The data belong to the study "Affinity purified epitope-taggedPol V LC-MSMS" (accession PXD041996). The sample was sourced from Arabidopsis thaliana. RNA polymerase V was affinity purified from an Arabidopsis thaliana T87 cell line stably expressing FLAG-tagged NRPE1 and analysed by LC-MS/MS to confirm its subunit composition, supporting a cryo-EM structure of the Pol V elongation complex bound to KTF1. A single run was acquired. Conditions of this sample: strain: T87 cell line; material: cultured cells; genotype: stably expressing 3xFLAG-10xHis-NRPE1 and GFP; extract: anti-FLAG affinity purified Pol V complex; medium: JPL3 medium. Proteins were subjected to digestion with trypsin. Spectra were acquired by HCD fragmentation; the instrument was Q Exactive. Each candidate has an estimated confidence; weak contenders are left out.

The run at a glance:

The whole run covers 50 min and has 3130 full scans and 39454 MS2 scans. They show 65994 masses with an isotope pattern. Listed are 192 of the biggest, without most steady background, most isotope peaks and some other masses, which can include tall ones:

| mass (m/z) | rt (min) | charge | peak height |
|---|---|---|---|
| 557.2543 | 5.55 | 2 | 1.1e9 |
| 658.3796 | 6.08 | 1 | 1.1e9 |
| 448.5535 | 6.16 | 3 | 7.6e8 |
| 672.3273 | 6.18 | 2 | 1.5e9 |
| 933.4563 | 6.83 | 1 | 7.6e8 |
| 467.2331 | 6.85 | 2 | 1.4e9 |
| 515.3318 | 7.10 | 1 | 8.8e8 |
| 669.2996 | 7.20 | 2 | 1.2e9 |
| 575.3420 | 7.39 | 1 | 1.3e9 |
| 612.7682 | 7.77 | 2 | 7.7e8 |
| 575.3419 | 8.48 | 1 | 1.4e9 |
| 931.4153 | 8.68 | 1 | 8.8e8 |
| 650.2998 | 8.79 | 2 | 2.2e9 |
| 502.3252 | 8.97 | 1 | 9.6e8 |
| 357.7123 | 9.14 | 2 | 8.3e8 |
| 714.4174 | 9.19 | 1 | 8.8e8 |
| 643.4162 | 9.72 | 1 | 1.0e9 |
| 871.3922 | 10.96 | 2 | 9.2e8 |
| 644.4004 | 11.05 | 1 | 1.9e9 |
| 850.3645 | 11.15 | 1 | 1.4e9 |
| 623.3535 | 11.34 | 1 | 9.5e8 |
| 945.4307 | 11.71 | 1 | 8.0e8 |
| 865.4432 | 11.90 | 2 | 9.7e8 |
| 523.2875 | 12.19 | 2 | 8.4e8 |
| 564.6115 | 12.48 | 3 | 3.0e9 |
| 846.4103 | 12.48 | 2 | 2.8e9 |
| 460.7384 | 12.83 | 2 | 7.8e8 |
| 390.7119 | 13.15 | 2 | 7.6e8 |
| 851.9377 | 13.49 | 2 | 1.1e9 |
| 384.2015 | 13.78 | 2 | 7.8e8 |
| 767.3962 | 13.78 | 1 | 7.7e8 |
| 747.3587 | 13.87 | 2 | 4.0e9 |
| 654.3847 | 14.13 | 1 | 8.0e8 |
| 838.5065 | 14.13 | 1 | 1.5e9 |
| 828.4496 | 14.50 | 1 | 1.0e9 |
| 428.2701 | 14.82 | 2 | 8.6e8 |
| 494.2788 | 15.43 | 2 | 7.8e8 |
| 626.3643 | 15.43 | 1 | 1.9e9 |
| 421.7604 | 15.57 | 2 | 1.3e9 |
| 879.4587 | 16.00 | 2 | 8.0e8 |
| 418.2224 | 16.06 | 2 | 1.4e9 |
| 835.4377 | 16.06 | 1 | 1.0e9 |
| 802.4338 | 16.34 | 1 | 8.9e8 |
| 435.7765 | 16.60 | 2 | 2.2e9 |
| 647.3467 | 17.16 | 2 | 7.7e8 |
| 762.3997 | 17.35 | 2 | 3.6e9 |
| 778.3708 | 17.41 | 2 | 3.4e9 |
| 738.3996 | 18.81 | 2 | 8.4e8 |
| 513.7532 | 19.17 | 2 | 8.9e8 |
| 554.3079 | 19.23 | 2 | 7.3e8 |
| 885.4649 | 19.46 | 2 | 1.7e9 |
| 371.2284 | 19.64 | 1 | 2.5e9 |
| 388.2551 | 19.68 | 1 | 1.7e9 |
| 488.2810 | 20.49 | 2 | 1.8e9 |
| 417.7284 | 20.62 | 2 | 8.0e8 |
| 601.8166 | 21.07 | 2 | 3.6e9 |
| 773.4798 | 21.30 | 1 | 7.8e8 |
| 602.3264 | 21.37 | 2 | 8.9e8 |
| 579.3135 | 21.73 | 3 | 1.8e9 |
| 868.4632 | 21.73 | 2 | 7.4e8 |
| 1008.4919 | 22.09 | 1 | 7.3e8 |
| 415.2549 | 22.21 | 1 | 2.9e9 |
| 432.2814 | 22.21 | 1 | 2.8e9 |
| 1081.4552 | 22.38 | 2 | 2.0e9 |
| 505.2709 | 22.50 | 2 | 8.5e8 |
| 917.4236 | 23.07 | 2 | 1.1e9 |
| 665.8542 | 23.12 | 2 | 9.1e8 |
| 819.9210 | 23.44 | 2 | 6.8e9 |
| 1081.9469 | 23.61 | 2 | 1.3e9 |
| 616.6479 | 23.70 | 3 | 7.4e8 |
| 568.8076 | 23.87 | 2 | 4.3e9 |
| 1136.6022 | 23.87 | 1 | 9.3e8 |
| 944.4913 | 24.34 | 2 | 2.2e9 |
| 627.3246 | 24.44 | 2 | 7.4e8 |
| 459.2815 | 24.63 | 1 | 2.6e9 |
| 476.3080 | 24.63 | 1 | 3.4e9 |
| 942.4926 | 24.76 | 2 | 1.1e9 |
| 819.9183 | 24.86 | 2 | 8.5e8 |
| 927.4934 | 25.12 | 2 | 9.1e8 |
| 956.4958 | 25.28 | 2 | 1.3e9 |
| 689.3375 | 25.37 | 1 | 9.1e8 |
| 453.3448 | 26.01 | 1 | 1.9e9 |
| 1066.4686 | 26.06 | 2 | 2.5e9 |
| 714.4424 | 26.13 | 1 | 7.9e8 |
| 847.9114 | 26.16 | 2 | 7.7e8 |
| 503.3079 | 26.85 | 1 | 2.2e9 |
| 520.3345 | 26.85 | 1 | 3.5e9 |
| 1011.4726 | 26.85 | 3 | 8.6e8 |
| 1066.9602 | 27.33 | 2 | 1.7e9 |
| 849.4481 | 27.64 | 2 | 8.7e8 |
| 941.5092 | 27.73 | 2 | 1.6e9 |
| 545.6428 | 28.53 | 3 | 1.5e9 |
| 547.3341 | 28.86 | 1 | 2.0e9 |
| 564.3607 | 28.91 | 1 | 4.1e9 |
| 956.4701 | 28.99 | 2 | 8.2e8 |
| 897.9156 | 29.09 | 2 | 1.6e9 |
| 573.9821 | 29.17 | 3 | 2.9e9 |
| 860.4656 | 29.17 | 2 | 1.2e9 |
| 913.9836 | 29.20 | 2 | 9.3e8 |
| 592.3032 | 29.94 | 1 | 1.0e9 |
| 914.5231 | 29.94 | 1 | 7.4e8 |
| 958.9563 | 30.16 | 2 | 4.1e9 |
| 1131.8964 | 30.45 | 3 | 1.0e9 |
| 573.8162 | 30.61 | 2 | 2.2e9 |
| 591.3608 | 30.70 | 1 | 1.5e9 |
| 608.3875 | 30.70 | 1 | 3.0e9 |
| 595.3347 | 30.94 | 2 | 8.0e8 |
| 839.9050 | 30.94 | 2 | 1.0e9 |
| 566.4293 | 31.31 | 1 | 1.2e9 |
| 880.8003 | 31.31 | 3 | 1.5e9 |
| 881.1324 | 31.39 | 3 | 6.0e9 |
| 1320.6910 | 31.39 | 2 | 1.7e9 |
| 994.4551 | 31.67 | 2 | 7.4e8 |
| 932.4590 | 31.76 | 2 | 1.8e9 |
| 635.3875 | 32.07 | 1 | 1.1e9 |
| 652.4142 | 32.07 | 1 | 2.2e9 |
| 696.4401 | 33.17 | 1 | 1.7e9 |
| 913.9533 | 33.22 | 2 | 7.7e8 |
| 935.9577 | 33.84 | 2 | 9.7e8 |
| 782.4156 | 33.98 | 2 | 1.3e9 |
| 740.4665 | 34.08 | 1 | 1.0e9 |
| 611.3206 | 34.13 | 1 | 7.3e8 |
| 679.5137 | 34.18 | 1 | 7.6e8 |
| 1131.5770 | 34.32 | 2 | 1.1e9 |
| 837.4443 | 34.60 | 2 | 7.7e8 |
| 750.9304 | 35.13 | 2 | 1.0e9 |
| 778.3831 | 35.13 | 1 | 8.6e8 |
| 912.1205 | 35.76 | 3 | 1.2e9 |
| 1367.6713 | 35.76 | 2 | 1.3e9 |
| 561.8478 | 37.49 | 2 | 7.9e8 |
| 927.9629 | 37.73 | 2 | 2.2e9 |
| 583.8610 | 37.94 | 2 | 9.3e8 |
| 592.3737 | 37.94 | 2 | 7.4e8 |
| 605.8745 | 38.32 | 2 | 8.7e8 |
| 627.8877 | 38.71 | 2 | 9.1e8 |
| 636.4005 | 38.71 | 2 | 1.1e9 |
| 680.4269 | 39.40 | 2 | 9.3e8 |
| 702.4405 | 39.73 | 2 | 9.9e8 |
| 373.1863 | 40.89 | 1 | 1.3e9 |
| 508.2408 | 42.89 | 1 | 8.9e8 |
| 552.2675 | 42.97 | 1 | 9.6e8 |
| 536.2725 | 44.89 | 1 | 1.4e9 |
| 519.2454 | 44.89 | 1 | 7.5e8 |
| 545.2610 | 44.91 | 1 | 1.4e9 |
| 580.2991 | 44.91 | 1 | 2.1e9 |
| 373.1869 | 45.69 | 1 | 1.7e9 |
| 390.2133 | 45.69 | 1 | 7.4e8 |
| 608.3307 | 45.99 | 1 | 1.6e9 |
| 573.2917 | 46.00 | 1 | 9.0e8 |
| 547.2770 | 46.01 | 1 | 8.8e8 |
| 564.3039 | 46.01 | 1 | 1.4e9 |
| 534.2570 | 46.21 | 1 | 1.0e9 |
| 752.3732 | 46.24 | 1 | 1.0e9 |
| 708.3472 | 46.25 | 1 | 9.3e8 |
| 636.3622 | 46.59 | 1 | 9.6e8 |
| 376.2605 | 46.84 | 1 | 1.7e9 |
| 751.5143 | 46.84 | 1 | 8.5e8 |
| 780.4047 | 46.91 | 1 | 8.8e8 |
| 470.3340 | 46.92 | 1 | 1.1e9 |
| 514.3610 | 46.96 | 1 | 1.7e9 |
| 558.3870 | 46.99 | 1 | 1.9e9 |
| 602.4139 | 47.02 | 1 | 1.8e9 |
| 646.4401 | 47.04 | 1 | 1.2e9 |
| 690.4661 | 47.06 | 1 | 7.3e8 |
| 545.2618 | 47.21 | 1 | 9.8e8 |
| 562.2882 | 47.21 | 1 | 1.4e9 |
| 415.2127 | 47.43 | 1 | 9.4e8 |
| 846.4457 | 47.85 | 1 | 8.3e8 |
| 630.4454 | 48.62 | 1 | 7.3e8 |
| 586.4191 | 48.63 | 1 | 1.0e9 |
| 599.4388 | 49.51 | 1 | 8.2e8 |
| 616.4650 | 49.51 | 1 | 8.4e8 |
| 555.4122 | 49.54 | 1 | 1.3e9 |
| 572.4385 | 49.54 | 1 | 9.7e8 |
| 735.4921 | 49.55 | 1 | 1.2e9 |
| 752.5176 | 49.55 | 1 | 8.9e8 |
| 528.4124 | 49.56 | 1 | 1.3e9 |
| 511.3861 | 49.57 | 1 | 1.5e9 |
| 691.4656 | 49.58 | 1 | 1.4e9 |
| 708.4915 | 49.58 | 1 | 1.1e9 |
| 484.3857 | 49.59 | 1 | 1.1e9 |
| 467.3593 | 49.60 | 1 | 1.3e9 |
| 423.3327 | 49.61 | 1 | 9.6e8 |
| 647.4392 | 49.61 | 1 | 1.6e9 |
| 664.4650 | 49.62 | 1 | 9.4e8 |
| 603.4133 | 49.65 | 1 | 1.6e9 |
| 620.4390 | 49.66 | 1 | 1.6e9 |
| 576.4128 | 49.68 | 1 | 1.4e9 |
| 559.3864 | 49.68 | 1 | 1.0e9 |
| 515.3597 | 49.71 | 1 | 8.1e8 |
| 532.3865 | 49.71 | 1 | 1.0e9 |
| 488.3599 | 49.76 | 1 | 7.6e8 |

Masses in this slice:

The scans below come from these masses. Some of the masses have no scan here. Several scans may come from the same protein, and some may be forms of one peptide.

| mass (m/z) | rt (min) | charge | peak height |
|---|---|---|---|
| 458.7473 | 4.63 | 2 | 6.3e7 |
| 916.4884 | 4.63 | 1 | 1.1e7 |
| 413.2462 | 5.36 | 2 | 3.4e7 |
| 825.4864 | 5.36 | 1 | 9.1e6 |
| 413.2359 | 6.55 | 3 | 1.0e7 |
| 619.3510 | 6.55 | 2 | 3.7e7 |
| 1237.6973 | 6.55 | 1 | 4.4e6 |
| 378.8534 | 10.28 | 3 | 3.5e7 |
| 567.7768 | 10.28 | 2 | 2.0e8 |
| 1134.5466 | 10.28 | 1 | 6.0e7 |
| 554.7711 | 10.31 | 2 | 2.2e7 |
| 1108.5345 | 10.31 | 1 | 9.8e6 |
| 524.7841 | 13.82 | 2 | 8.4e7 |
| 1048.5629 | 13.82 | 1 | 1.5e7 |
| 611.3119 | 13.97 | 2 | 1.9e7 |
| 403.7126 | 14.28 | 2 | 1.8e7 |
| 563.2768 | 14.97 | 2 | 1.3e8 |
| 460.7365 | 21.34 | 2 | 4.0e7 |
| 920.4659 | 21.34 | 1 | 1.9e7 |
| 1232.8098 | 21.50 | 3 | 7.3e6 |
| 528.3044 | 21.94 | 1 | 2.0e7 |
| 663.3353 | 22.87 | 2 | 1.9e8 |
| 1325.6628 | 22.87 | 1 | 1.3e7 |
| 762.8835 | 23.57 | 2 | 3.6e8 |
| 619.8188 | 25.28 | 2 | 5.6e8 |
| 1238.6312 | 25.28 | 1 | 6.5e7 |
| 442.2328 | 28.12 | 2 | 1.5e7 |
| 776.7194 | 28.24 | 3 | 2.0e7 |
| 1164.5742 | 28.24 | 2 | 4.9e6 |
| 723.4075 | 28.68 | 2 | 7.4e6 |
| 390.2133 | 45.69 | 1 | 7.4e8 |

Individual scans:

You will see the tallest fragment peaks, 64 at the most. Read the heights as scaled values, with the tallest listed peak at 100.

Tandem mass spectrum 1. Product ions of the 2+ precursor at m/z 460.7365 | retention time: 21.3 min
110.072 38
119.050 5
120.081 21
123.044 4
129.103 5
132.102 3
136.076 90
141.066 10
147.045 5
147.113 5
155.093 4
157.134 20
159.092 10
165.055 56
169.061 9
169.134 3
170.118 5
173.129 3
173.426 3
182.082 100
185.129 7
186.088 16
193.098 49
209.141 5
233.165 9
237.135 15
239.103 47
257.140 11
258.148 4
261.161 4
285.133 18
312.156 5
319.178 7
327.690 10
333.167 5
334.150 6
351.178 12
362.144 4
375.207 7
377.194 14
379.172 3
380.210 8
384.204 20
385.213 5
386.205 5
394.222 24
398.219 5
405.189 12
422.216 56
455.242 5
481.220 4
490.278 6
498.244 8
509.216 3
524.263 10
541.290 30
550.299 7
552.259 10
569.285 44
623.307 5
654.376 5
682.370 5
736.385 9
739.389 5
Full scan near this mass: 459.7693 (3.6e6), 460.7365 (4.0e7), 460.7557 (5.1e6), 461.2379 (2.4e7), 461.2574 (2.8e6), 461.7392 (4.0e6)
Peak assignments:
m/z 182.082: y1
m/z 136.076: Y immonium
m/z 422.216: b4
m/z 239.103: y2
m/z 569.285: b5
m/z 110.072: H immonium
m/z 541.290: a5
m/z 394.222: a4
m/z 120.081: F immonium
m/z 384.204: int. VHF
m/z 285.133: int. HF
m/z 186.088: b2
m/z 237.135: int. VH
m/z 351.178: int. NVH
m/z 405.189: b4-NH3
m/z 257.140: int. HF-CO
m/z 552.259: b5-NH3
m/z 233.165: int. FI-CO
m/z 169.061: b2-NH3
m/z 498.244: int. NVHF
m/z 398.219: int. HFI
m/z 682.370: b6
m/z 455.242: int. HFIG
m/z 739.389: b7
m/z 654.376: a6
m/z 209.141: int. VH-CO
m/z 261.161: int. FI
Possible peptides:
  ANVHFIGY (confidence 0.95)

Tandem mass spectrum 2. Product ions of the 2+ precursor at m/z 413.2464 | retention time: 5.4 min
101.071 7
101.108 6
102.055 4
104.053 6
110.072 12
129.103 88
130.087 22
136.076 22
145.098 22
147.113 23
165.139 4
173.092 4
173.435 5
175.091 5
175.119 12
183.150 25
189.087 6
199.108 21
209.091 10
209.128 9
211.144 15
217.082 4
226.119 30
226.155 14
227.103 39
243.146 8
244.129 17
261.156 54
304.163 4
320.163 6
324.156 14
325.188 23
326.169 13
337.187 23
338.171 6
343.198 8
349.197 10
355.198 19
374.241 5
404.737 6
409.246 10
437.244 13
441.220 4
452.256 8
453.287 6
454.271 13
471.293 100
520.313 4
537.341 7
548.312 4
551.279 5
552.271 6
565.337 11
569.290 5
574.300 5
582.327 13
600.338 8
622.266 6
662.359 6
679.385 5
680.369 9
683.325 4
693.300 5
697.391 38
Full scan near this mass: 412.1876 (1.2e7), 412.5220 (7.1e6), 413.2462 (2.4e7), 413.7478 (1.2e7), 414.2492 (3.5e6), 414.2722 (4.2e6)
Peak assignments:
m/z 471.293: y4
m/z 129.103: y1-H2O
m/z 261.156: y2
m/z 227.103: int. PE
m/z 697.391: y6
m/z 183.150: int. PI-CO
m/z 147.113: y1
m/z 325.188: int. PIN
m/z 337.187: b3-H2O
m/z 130.087: y1-NH3
m/z 199.108: int. PE-CO
m/z 355.198: b3
m/z 244.129: y2-NH3
m/z 211.144: int. PI
m/z 324.156: int. PEP
m/z 226.155: b2
m/z 582.327: y5-H2O
m/z 454.271: y4-NH3
m/z 437.244: int. PEPI
m/z 565.337: b5
m/z 209.091: int. PE-H2O
m/z 349.197: y6^2+
m/z 209.128: b2-NH3
m/z 680.369: y6-NH3
m/z 452.256: b4
m/z 243.146: y2-H2O
m/z 600.338: y5
m/z 537.341: a5
m/z 338.171: b3-NH3
m/z 453.287: y4-H2O
m/z 662.359: b6-NH3
m/z 101.108: a1
m/z 404.737: prec-NH3^2+
m/z 679.385: b6
m/z 374.241: y3
m/z 548.312: b5-NH3
m/z 102.055: E immonium
Possible peptides:
  KPEPINK (confidence 0.99)

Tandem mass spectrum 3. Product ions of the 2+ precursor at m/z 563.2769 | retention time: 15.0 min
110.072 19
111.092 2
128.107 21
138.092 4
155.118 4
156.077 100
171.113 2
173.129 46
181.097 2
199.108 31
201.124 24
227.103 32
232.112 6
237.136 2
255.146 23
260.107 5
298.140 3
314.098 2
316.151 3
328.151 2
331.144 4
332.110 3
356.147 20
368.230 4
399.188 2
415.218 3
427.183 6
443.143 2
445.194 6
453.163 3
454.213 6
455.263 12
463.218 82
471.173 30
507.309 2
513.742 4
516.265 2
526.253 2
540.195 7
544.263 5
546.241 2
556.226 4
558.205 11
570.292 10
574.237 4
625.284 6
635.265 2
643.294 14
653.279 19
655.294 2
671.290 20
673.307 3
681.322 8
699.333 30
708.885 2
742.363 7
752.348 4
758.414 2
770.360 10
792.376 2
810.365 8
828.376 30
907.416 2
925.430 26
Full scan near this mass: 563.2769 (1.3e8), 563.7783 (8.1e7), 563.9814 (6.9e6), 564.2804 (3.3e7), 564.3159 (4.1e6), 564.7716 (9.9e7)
Peak assignments:
m/z 156.077: y1
m/z 463.218: y8^2+
m/z 173.129: a2
m/z 227.103: int. PE
m/z 199.108: int. TP
m/z 828.376: y7
m/z 699.333: y6
m/z 471.173: int. PEED
m/z 925.430: y8
m/z 201.124: b2
m/z 255.146: y2
m/z 356.147: int. PEE
m/z 671.290: b6
m/z 653.279: b6-H2O
m/z 110.072: H immonium
m/z 643.294: a6
m/z 455.263: y4
m/z 558.205: int. PEEDS
m/z 570.292: y5
m/z 681.322: y6-H2O
m/z 810.365: y7-H2O
m/z 454.213: y8-H2O^2+
m/z 445.194: int. EDSL
m/z 368.230: y3
m/z 513.742: y9^2+
m/z 316.151: int. DSL
m/z 332.110: int. EDS
m/z 415.218: int. DSLV
m/z 298.140: int. DSL-H2O
m/z 237.136: y2-H2O
m/z 907.416: y8-H2O
m/z 328.151: int. TPE
m/z 171.113: int. TP-CO
m/z 181.097: int. TP-H2O
m/z 314.098: int. EDS-H2O
Possible peptides:
  VTPEEDSLVH (confidence 0.99)

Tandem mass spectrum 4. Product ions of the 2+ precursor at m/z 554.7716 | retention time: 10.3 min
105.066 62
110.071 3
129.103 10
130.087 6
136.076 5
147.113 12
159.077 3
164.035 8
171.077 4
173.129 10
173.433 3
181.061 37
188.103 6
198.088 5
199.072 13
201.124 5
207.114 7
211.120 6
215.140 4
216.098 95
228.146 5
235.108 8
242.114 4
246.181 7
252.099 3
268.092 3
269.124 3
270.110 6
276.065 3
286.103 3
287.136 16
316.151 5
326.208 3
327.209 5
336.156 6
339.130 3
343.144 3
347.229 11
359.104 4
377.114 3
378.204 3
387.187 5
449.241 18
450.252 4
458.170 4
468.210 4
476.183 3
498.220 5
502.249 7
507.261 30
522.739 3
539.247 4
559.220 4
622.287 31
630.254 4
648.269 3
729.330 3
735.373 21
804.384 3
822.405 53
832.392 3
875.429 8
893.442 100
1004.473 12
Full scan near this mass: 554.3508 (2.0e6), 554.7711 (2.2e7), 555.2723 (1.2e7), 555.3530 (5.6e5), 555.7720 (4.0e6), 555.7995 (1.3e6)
Peak assignments:
m/z 893.442: y8
m/z 216.098: b2
m/z 822.405: y7
m/z 622.287: y5
m/z 507.261: y4
m/z 735.373: y6
m/z 287.136: b3
m/z 199.072: b2-NH3
m/z 147.113: y1
m/z 1004.473: y9-NH3
m/z 347.229: y3
m/z 129.103: y1-H2O
m/z 173.129: int. SL-CO
m/z 875.429: y8-H2O
m/z 502.249: y9-H2O^2+
m/z 246.181: y2
m/z 130.087: y1-NH3
m/z 270.110: b3-NH3
m/z 188.103: a2
m/z 316.151: int. SLD
m/z 198.088: b2-H2O
m/z 387.187: int. ASLD
m/z 201.124: int. SL
m/z 359.104: int. DC[Carbamidomethyl]T-H2O
m/z 476.183: int. SLDC[Carbamidomethyl]
m/z 276.065: int. DC[Carbamidomethyl]
m/z 269.124: b3-H2O
m/z 377.114: int. DC[Carbamidomethyl]T
m/z 159.077: int. AS
Possible peptides:
  SQASLDC[Carbamidomethyl]TVK (confidence 0.99)

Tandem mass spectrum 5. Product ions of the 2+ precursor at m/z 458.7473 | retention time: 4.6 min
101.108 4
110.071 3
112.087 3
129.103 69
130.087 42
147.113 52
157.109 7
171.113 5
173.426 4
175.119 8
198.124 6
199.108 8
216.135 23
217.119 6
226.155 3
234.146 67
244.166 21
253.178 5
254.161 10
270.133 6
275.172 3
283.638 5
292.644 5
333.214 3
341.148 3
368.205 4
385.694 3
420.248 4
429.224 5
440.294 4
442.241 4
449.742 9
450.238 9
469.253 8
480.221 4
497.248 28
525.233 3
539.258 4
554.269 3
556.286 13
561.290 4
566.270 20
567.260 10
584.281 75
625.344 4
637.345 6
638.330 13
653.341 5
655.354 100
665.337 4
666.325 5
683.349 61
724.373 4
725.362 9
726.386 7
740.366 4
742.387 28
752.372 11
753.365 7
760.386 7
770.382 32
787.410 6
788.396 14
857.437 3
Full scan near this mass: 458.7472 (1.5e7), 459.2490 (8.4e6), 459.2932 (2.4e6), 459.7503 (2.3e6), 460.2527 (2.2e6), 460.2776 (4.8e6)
Peak assignments:
m/z 655.354: a6
m/z 584.281: b5
m/z 129.103: y1-H2O
m/z 234.146: y2
m/z 683.349: b6
m/z 147.113: y1
m/z 130.087: y1-NH3
m/z 770.382: b7
m/z 497.248: b4
m/z 742.387: a7
m/z 216.135: y2-H2O
m/z 566.270: b5-H2O
m/z 556.286: a5
m/z 752.372: b7-H2O
m/z 254.161: b2
m/z 449.742: prec-H2O^2+
m/z 450.238: prec-NH3^2+
m/z 469.253: a4
m/z 760.386: y7
m/z 217.119: y2-NH3
m/z 283.638: b5-H2O^2+
m/z 292.644: b5^2+
m/z 666.325: b6-NH3
m/z 101.108: K immonium
m/z 420.248: y4
m/z 368.205: b3
m/z 665.337: b6-H2O
m/z 480.221: b4-NH3
m/z 385.694: b7^2+
m/z 333.214: y3
m/z 112.087: R-NH3 immonium
m/z 341.148: int. PNE
Possible peptides:
  RPNESVSK (confidence 0.99)

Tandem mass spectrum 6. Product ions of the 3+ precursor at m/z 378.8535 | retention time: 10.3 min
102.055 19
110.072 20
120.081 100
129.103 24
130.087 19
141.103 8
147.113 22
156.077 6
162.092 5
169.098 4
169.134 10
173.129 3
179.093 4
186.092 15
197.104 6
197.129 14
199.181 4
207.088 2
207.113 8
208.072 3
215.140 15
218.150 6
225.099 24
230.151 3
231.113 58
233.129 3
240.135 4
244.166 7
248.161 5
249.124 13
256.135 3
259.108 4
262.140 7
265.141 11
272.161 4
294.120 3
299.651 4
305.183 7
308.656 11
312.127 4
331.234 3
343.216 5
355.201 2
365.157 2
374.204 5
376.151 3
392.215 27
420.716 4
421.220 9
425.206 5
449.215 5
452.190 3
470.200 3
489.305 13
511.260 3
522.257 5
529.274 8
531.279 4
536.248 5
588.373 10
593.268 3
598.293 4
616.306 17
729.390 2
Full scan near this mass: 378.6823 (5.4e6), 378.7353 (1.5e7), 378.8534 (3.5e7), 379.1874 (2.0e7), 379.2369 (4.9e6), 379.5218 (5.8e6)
Peak assignments:
m/z 120.081: F immonium
m/z 392.215: y4
m/z 129.103: y1-H2O
m/z 225.099: int. SH
m/z 147.113: y1
m/z 110.072: H immonium
m/z 102.055: a1
m/z 130.087: y1-NH3
m/z 616.306: y6
m/z 249.124: a2
m/z 308.656: y6^2+
m/z 265.141: y5^2+
m/z 529.274: y5
m/z 305.183: y3
m/z 197.104: int. SH-CO
m/z 248.161: y2
m/z 374.204: y4-H2O
m/z 299.651: y6-H2O^2+
m/z 420.716: y8-H2O^2+
m/z 598.293: y6-H2O
m/z 259.108: b2-H2O
m/z 511.260: y5-H2O
m/z 256.135: y5-H2O^2+
m/z 230.151: y2-H2O
m/z 207.088: int. SH-H2O
m/z 729.390: y7
Possible peptides:
  EFELSHSGTK (confidence 0.99)

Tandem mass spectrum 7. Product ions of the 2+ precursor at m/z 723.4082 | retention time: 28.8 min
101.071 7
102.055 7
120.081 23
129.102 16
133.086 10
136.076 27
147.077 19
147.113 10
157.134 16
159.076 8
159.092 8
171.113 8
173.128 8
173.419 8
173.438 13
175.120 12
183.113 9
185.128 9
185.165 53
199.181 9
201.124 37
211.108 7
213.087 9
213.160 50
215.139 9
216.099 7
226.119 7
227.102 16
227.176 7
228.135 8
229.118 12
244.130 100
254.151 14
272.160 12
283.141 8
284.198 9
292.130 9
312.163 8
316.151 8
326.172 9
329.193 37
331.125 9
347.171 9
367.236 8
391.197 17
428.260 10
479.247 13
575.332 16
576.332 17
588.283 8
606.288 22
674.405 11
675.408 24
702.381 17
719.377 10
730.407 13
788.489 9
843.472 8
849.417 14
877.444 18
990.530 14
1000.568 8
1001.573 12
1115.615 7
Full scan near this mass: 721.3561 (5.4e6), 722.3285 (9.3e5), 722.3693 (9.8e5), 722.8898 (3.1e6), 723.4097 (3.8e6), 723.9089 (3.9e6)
Peak assignments:
m/z 244.130: y2
m/z 185.165: a2
m/z 213.160: b2
m/z 120.081: F immonium
m/z 147.077: y1
m/z 391.197: y3
m/z 227.102: y2-NH3
m/z 849.417: y7
m/z 254.151: int. IGT-H2O
m/z 272.160: int. IGT
m/z 331.125: int. SQD
m/z 101.071: Q immonium
m/z 226.119: y2-H2O
Possible peptides:
  LVIGTLSQDKFPQ (confidence 0.65)

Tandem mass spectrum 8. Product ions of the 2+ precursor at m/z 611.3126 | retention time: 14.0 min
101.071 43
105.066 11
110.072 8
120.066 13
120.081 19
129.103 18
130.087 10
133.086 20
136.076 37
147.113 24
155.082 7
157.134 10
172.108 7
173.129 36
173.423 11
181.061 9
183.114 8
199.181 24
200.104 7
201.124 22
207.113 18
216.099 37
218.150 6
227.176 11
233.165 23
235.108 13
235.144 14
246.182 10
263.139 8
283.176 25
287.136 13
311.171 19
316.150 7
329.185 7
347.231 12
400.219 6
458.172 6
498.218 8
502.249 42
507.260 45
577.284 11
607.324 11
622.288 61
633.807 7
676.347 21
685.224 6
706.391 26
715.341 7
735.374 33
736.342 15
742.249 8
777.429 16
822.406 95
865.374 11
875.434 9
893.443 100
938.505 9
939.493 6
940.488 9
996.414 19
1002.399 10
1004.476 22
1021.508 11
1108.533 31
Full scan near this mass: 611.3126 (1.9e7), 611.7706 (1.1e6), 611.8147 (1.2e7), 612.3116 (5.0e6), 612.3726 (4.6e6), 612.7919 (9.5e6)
Compared with scan 4, this peptide measures about 113.08 Da heavier. Shared peaks include scan 4's y1, y2, y3, y4, y5, y6, y7 and y8. Moved by the same mass: scan 4's b2 to 329.185 (b3 here), b3 to 400.219 (b4 here).
Peak assignments:
m/z 893.443: y8
m/z 822.406: y7
m/z 622.288: y5
m/z 507.260: y4
m/z 101.071: Q immonium
m/z 502.249: y9-H2O^2+
m/z 216.099: int. SQ
m/z 173.129: a2
m/z 735.374: y6
m/z 1108.533: y10
m/z 147.113: y1
m/z 201.124: b2
m/z 1004.476: y9-NH3
m/z 311.171: b3-H2O
m/z 129.103: y1-H2O
m/z 287.136: int. SQA
m/z 347.231: y3
m/z 1021.508: y9
m/z 246.182: y2
m/z 130.087: y1-NH3
m/z 875.434: y8-H2O
m/z 183.114: b2-H2O
m/z 200.104: int. QA
m/z 329.185: b3
m/z 316.150: int. SLD
m/z 172.108: int. QA-CO
m/z 400.219: b4
Possible peptides:
  ISQASLDC[Carbamidomethyl]TVK (confidence 0.99)

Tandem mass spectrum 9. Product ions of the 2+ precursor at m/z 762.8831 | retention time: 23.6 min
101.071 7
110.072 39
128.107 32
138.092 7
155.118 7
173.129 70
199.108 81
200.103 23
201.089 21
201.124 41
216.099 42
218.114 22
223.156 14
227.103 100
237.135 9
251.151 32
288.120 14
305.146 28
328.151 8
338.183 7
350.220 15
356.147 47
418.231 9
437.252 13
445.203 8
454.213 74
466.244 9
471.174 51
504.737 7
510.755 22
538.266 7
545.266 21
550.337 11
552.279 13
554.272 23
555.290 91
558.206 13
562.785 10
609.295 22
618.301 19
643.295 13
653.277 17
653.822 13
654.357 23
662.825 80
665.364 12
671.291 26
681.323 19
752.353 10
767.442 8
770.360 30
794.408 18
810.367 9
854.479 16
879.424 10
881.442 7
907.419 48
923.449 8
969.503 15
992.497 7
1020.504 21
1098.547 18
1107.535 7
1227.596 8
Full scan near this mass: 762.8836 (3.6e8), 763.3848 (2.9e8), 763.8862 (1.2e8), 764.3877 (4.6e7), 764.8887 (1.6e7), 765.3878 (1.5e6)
Relative to scan 3, the neutral mass is about 399.21 Da heavier. Recurring here: that scan's b2 and b6. Shifted by that mass: that scan's y1 to 555.290 (y5 here), y2 to 654.357 (y6 here), y3 to 767.442 (y7 here), y4 to 854.479 (y8 here), y5 to 969.503 (y9 here).
Peak assignments:
m/z 227.103: int. PE
m/z 555.290: y5
m/z 199.108: int. TP
m/z 662.825: y12^2+
m/z 173.129: a2
m/z 471.174: int. PEED
m/z 356.147: int. PEE
m/z 216.099: int. SQ
m/z 201.124: b2
m/z 110.072: H immonium
m/z 251.151: int. HI
m/z 305.146: y3
m/z 671.291: b6
m/z 654.357: y6
m/z 554.272: b10^2+
m/z 200.103: y2-H2O
m/z 218.114: y2
m/z 545.266: b10-H2O^2+
m/z 201.089: y2-NH3
m/z 1098.547: y10
m/z 653.277: b6-H2O
m/z 854.479: y8
m/z 969.503: y9
m/z 350.220: int. LVH
m/z 288.120: y3-NH3
m/z 223.156: int. HI-CO
m/z 558.206: int. PEEDS
m/z 643.295: a6
m/z 437.252: int. SLVH
m/z 653.822: y12-H2O^2+
m/z 418.231: y4
m/z 466.244: int. HISQ
m/z 237.135: int. VH
m/z 1227.596: y11
m/z 767.442: y7
m/z 328.151: int. TPE
m/z 1107.535: b10
m/z 538.266: y5-NH3
m/z 101.071: Q immonium
m/z 338.183: int. HIS
Possible peptides:
  VTPEEDSLVHISQA (confidence 0.99)

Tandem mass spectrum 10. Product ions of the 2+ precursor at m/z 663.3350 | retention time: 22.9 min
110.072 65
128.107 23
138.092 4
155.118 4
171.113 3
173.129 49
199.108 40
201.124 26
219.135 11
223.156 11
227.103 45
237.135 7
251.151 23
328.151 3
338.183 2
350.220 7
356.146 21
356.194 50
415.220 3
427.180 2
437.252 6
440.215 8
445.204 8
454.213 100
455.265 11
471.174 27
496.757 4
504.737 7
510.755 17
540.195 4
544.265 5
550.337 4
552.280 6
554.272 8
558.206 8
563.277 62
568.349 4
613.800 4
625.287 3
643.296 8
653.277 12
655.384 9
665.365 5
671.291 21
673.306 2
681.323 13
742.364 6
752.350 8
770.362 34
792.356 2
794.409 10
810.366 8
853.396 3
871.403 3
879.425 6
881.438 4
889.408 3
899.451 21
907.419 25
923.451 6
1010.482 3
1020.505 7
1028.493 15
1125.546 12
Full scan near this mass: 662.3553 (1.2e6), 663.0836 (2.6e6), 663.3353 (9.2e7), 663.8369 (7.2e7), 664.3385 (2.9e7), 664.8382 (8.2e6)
Relative to scan 9, this peptide measures about 199.10 Da lighter. Shared peaks include scan 9's b2, b6 and b10^2+. Moved by the same mass: that scan's y4 to 219.135 (y2 here), y5 to 356.194 (y3 here), y6 to 455.265 (y4 here), y7 to 568.349 (y5 here), y8 to 655.384 (y6 here).
Peak assignments:
m/z 110.072: H immonium
m/z 563.277: y10^2+
m/z 356.194: y3
m/z 173.129: a2
m/z 227.103: int. PE
m/z 199.108: int. TP
m/z 471.174: int. PEED
m/z 201.124: b2
m/z 251.151: int. HI
m/z 671.291: b6
m/z 899.451: y8
m/z 356.146: int. PEE
m/z 1028.493: y9
m/z 1125.546: y10
m/z 653.277: b6-H2O
m/z 223.156: int. HI-CO
m/z 455.265: y4
m/z 219.135: y2
m/z 655.384: y6
m/z 643.296: a6
m/z 558.206: int. PEEDS
m/z 554.272: b10^2+
m/z 350.220: int. LVH
m/z 237.135: int. VH
m/z 437.252: y4-H2O
m/z 881.438: y8-H2O
m/z 550.337: y5-H2O
m/z 613.800: y11^2+
m/z 568.349: y5
m/z 1010.482: y9-H2O
m/z 328.151: int. TPE
m/z 853.396: b8-H2O
m/z 415.220: int. DSLV
m/z 171.113: int. TP-CO
m/z 871.403: b8
m/z 338.183: y3-H2O
Possible peptides:
  VTPEEDSLVHIS (confidence 0.99)

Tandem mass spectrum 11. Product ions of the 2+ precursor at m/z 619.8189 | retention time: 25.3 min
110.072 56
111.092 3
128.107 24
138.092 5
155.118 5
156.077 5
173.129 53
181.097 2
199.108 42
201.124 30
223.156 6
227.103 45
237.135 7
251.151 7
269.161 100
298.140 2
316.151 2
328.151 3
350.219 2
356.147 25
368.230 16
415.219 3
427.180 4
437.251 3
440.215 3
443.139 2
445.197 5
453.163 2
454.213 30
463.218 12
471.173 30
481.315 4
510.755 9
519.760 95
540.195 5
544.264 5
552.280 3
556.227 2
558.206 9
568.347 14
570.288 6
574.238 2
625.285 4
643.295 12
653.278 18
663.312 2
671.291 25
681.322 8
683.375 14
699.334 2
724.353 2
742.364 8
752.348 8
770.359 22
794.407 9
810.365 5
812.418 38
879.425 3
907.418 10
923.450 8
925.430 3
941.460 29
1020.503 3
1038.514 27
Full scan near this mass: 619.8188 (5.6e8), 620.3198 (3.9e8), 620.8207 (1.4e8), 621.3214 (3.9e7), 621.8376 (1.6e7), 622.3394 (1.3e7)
Against scan 10, the neutral mass is about 87.03 Da lighter. Shared peaks include that scan's b2 and b6. Shifted by that mass: scan 10's y3 to 269.161 (y2 here), y4 to 368.230 (y3 here), y5 to 481.315 (y4 here), y6 to 568.347 (y5 here), y8 to 812.418 (y7 here).
Peak assignments:
m/z 269.161: y2
m/z 519.760: y9^2+
m/z 110.072: H immonium
m/z 173.129: a2
m/z 227.103: int. PE
m/z 199.108: int. TP
m/z 812.418: y7
m/z 471.173: int. PEED
m/z 201.124: b2
m/z 941.460: y8
m/z 1038.514: y9
m/z 671.291: b6
m/z 356.147: int. PEE
m/z 653.278: b6-H2O
m/z 368.230: y3
m/z 683.375: y6
m/z 568.347: y5
m/z 643.295: a6
m/z 558.206: int. PEEDS
m/z 794.407: y7-H2O
m/z 510.755: y9-H2O^2+
m/z 923.450: y8-H2O
m/z 237.135: int. VH
m/z 251.151: y2-H2O
m/z 570.288: y10^2+
m/z 445.197: int. EDSL
m/z 481.315: y4
m/z 328.151: int. TPE
m/z 437.251: int. SLVH
m/z 1020.503: y9-H2O
m/z 415.219: int. DSLV
m/z 181.097: int. TP-H2O
m/z 316.151: int. DSL
m/z 298.140: int. DSL-H2O
m/z 350.219: y3-H2O
Possible peptides:
  VTPEEDSLVHI (confidence 0.99)

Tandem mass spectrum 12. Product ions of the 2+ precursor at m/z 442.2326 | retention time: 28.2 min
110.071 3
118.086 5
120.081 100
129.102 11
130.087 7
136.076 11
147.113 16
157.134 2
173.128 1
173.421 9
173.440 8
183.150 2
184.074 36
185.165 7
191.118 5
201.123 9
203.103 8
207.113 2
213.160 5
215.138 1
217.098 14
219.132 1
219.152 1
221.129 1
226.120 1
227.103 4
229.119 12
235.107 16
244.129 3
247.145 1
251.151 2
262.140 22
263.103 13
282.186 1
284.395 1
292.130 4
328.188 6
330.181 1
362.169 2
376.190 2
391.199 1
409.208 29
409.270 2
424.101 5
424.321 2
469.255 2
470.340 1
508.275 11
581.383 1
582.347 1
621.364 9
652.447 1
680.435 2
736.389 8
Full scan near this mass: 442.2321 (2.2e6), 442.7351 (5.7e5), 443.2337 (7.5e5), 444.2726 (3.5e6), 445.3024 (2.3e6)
Peak assignments:
m/z 120.081: F immonium
m/z 409.208: y3
m/z 262.140: y2
m/z 147.113: y1
m/z 235.107: a2
m/z 263.103: b2
m/z 229.119: int. DL
m/z 129.102: y1-H2O
m/z 508.275: y4
m/z 621.364: y5
m/z 201.123: int. DL-CO
m/z 736.389: y6
m/z 130.087: y1-NH3
m/z 185.165: int. LV-CO
m/z 328.188: int. DLV
m/z 213.160: int. LV
m/z 244.129: y2-H2O
m/z 376.190: b3
m/z 362.169: int. VFD
m/z 247.145: int. VF
m/z 391.199: y3-H2O
Possible peptides:
  FDLVFDK (confidence 0.99)

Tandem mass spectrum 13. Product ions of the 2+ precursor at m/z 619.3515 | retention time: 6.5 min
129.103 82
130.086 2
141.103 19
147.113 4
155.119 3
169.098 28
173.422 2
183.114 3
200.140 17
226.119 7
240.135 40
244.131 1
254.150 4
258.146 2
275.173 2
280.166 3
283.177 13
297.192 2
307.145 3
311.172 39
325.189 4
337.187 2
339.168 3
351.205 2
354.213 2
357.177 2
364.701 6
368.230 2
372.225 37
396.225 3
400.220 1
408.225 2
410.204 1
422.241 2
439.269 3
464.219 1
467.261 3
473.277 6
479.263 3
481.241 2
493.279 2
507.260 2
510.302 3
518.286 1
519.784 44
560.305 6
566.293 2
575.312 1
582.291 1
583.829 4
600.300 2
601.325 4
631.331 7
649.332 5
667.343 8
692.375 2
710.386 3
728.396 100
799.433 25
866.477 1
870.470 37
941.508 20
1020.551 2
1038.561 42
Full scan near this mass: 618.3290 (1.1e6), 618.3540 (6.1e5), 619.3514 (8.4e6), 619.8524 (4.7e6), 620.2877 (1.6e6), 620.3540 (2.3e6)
Peak assignments:
m/z 728.396: y7
m/z 129.103: y1-H2O
m/z 519.784: y11^2+
m/z 1038.561: y11
m/z 240.135: int. PAA
m/z 311.172: int. PAAA
m/z 870.470: y9
m/z 372.225: y3
m/z 169.098: int. PA
m/z 799.433: y8
m/z 941.508: y10
m/z 141.103: int. PA-CO
m/z 200.140: b2
m/z 226.119: int. PQ
m/z 560.305: y5
m/z 473.277: y4
m/z 364.701: y7^2+
m/z 147.113: y1
m/z 583.829: y12^2+
m/z 183.114: b2-NH3
m/z 510.302: b6
m/z 479.263: int. PAAAPA
m/z 710.386: y7-H2O
m/z 280.166: b3-NH3
m/z 439.269: b5
m/z 408.225: int. PAAAP
m/z 258.146: y2-NH3
m/z 368.230: b4
m/z 297.192: b3
m/z 351.205: b4-NH3
m/z 357.177: int. PAST
m/z 354.213: y3-H2O
m/z 130.086: y1-NH3
m/z 493.279: b6-NH3
m/z 275.173: y2
m/z 422.241: b5-NH3
m/z 1020.551: y11-H2O
m/z 400.220: y8^2+
m/z 575.312: y12-NH3^2+
m/z 582.291: int. PASTPQ
m/z 866.477: b10
Possible peptides:
  AKPAAAPASTPQK (confidence 0.99)

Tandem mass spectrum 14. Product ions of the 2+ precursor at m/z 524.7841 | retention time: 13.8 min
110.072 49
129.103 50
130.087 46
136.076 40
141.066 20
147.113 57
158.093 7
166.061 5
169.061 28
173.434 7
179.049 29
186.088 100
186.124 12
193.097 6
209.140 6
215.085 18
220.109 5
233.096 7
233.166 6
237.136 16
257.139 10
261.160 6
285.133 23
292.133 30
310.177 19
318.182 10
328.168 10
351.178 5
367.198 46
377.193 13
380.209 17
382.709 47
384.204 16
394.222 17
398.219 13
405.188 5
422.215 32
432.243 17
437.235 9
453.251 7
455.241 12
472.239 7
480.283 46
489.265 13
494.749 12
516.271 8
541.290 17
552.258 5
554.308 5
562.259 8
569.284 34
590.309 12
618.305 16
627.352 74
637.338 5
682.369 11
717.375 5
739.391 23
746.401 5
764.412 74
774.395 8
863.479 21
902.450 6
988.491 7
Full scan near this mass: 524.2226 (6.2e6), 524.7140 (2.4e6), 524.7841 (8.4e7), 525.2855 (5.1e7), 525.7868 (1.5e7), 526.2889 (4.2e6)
Relative to scan 1, the neutral mass is about 128.10 Da heavier. Recurring here: that scan's b2, b4, b5, b6 and b7. Moved by the same mass: that scan's y1 to 310.177 (y2 here), y2 to 367.198 (y3 here).
Peak assignments:
m/z 186.088: b2
m/z 627.352: y5
m/z 764.412: y6
m/z 147.113: y1
m/z 129.103: y1-H2O
m/z 110.072: H immonium
m/z 382.709: y6^2+
m/z 367.198: y3
m/z 480.283: y4
m/z 130.087: y1-NH3
m/z 136.076: Y immonium
m/z 569.284: b5
m/z 422.215: b4
m/z 169.061: b2-NH3
m/z 739.391: b7
m/z 285.133: int. HF
m/z 863.479: y7
m/z 310.177: y2
m/z 394.222: a4
m/z 432.243: y7^2+
m/z 541.290: a5
m/z 384.204: int. VHF
m/z 237.136: int. VH
m/z 398.219: int. HFI
m/z 489.265: y8^2+
m/z 455.241: int. HFIG
m/z 682.369: b6
m/z 257.139: int. HF-CO
m/z 318.182: int. FIG
m/z 516.271: prec-NH3^2+
m/z 158.093: a2
m/z 261.160: int. FI
m/z 209.140: int. VH-CO
m/z 902.450: b8
m/z 233.166: int. FI-CO
m/z 552.258: b5-NH3
m/z 351.178: int. NVH
m/z 405.188: b4-NH3
Possible peptides:
  ANVHFIGYK (confidence 0.99)

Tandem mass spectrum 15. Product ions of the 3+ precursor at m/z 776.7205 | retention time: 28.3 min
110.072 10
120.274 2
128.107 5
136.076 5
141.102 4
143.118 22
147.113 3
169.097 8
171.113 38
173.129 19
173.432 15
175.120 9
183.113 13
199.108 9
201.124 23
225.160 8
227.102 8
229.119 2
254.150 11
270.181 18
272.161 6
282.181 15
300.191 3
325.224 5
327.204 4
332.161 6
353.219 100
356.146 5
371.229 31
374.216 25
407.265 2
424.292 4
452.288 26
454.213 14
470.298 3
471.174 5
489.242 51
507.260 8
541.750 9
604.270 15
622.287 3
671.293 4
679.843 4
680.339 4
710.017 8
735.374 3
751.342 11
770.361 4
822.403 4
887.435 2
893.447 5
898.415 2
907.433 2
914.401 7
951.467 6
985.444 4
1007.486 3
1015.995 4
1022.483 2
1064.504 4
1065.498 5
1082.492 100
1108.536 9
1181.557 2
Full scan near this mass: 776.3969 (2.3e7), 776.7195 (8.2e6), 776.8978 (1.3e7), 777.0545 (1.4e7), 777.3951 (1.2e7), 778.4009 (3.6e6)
Compared with scan 9, this peptide measures about 803.39 Da heavier. Recurring here: scan 9's b2 and b6. Moved by the same mass, divided by the ion's charge: that scan's y3 to 1108.536 (y10 here), y12^2+ to 1064.504 (y19^2+ here).
Peak assignments:
m/z 489.242: y4-H2O
m/z 201.124: b2
m/z 173.129: a2
m/z 270.181: a3
m/z 604.270: y5-H2O
m/z 282.181: int. SLV-H2O
m/z 183.113: b2-H2O
m/z 254.150: int. ASL-H2O
m/z 110.072: H immonium
m/z 1108.536: y10
m/z 710.017: y19^3+
m/z 507.260: y4
m/z 272.161: int. ASL
m/z 951.467: y17^2+
m/z 893.447: y8
m/z 356.146: int. PEE
m/z 471.174: int. PEED
m/z 822.403: y7
m/z 1064.504: y19^2+
m/z 671.293: b6
m/z 680.339: y12^2+ 13C
m/z 1015.995: y18^2+
m/z 679.843: y12^2+
m/z 300.191: int. SLV
m/z 147.113: y1
m/z 735.374: y6
m/z 622.287: y5
m/z 1007.486: y18-NH3^2+
Possible peptides:
  VTPEEDSLVHISQASLDC[Carbamidomethyl]TVK (confidence 0.99)

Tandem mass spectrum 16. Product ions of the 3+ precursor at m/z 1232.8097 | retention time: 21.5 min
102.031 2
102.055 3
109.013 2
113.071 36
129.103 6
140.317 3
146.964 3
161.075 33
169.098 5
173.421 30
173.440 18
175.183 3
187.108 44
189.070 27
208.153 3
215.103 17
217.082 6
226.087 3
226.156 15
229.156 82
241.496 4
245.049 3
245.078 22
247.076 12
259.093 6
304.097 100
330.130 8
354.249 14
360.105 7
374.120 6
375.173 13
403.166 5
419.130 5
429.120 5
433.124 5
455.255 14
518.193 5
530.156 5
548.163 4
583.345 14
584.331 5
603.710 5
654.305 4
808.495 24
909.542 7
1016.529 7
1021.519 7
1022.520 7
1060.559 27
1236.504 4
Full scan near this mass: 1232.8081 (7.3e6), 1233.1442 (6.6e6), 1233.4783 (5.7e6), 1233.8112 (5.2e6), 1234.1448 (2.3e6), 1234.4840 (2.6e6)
Peak assignments:
m/z 304.097: b3
m/z 229.156: y2
m/z 187.108: int. DV-CO
m/z 161.075: a2
m/z 189.070: b2
m/z 808.495: y7
m/z 245.078: int. DE
m/z 215.103: int. DV
m/z 226.156: int. PK
m/z 455.255: y4
m/z 583.345: y5
m/z 354.249: int. PKK
m/z 375.173: a4
m/z 247.076: int. MD
m/z 330.130: int. DVD
m/z 909.542: y8
m/z 360.105: int. DED
m/z 259.093: int. EE
m/z 374.120: int. DEE
m/z 217.082: int. SE
m/z 518.193: b5
m/z 403.166: b4
m/z 433.124: int. DDSD
m/z 102.055: E immonium
Possible peptides:
  GMDVDEDDSDDDEEEDSEDEEEEETPKKPEPI (confidence 0.90)

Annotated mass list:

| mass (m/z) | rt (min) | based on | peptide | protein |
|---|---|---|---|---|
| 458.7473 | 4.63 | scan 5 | RPNESVSK | HDT2 |
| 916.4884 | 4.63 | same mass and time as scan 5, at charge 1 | RPNESVSK | HDT2 |
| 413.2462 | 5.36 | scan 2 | KPEPINK | HDT2 (or a close relative) |
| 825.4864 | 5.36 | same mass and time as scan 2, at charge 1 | KPEPINK | HDT2 (or a close relative) |
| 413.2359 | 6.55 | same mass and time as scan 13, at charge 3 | AKPAAAPASTPQK | HDT2 |
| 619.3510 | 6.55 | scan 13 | AKPAAAPASTPQK | HDT2 |
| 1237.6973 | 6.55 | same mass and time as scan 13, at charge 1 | AKPAAAPASTPQK | HDT2 |
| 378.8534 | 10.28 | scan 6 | EFELSHSGTK | HDT2 |
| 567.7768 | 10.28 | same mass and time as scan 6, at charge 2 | EFELSHSGTK | HDT2 |
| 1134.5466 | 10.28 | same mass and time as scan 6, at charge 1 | EFELSHSGTK | HDT2 |
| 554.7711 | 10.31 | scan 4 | SQASLDC[Carbamidomethyl]TVK | HDT2 |
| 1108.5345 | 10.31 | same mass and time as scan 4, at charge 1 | SQASLDC[Carbamidomethyl]TVK | HDT2 |
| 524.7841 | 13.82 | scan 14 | ANVHFIGYK | HDT2 |
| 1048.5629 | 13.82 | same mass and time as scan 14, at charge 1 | ANVHFIGYK | HDT2 |
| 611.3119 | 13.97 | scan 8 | ISQASLDC[Carbamidomethyl]TVK | HDT2 |
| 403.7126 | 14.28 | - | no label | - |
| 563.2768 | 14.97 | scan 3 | VTPEEDSLVH | HDT2 |
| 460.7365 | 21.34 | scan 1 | ANVHFIGY | HDT2 |
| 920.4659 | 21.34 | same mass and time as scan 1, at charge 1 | ANVHFIGY | HDT2 |
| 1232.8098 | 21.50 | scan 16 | GMDVDEDDSDDDEEEDSEDEEEEETPKKPEPI | HDT2 |
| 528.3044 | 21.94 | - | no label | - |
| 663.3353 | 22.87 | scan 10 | VTPEEDSLVHIS | HDT2 |
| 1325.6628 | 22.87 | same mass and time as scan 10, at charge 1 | VTPEEDSLVHIS | HDT2 |
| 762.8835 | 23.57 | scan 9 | VTPEEDSLVHISQA | HDT2 |
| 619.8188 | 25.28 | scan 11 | VTPEEDSLVHI | HDT2 |
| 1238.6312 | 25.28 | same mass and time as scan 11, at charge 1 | VTPEEDSLVHI | HDT2 |
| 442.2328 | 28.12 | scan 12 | FDLVFDK | HDT2 |
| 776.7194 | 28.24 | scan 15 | VTPEEDSLVHISQASLDC[Carbamidomethyl]TVK | HDT2 |
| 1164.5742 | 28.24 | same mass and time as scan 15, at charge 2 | VTPEEDSLVHISQASLDC[Carbamidomethyl]TVK | HDT2 |
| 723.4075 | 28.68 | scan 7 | LVIGTLSQDKFPQ (uncertain) | HDT2, if the peptide is right |
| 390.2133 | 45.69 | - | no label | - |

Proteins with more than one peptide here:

- Scans 1, 2, 3, 4, 5, 6, 8, 9, 10, 11, 12, 13, 14, 15 and 16: 15 peptides of Histone deacetylase HDT2 (HDT2, Q56WH4). These scans cover residues 16-36, 67-92, 175-208, 210-217 and 225-237 of its 306 residues. 1 of the peptides could also come from a close relative. Scan 7 may belong here too.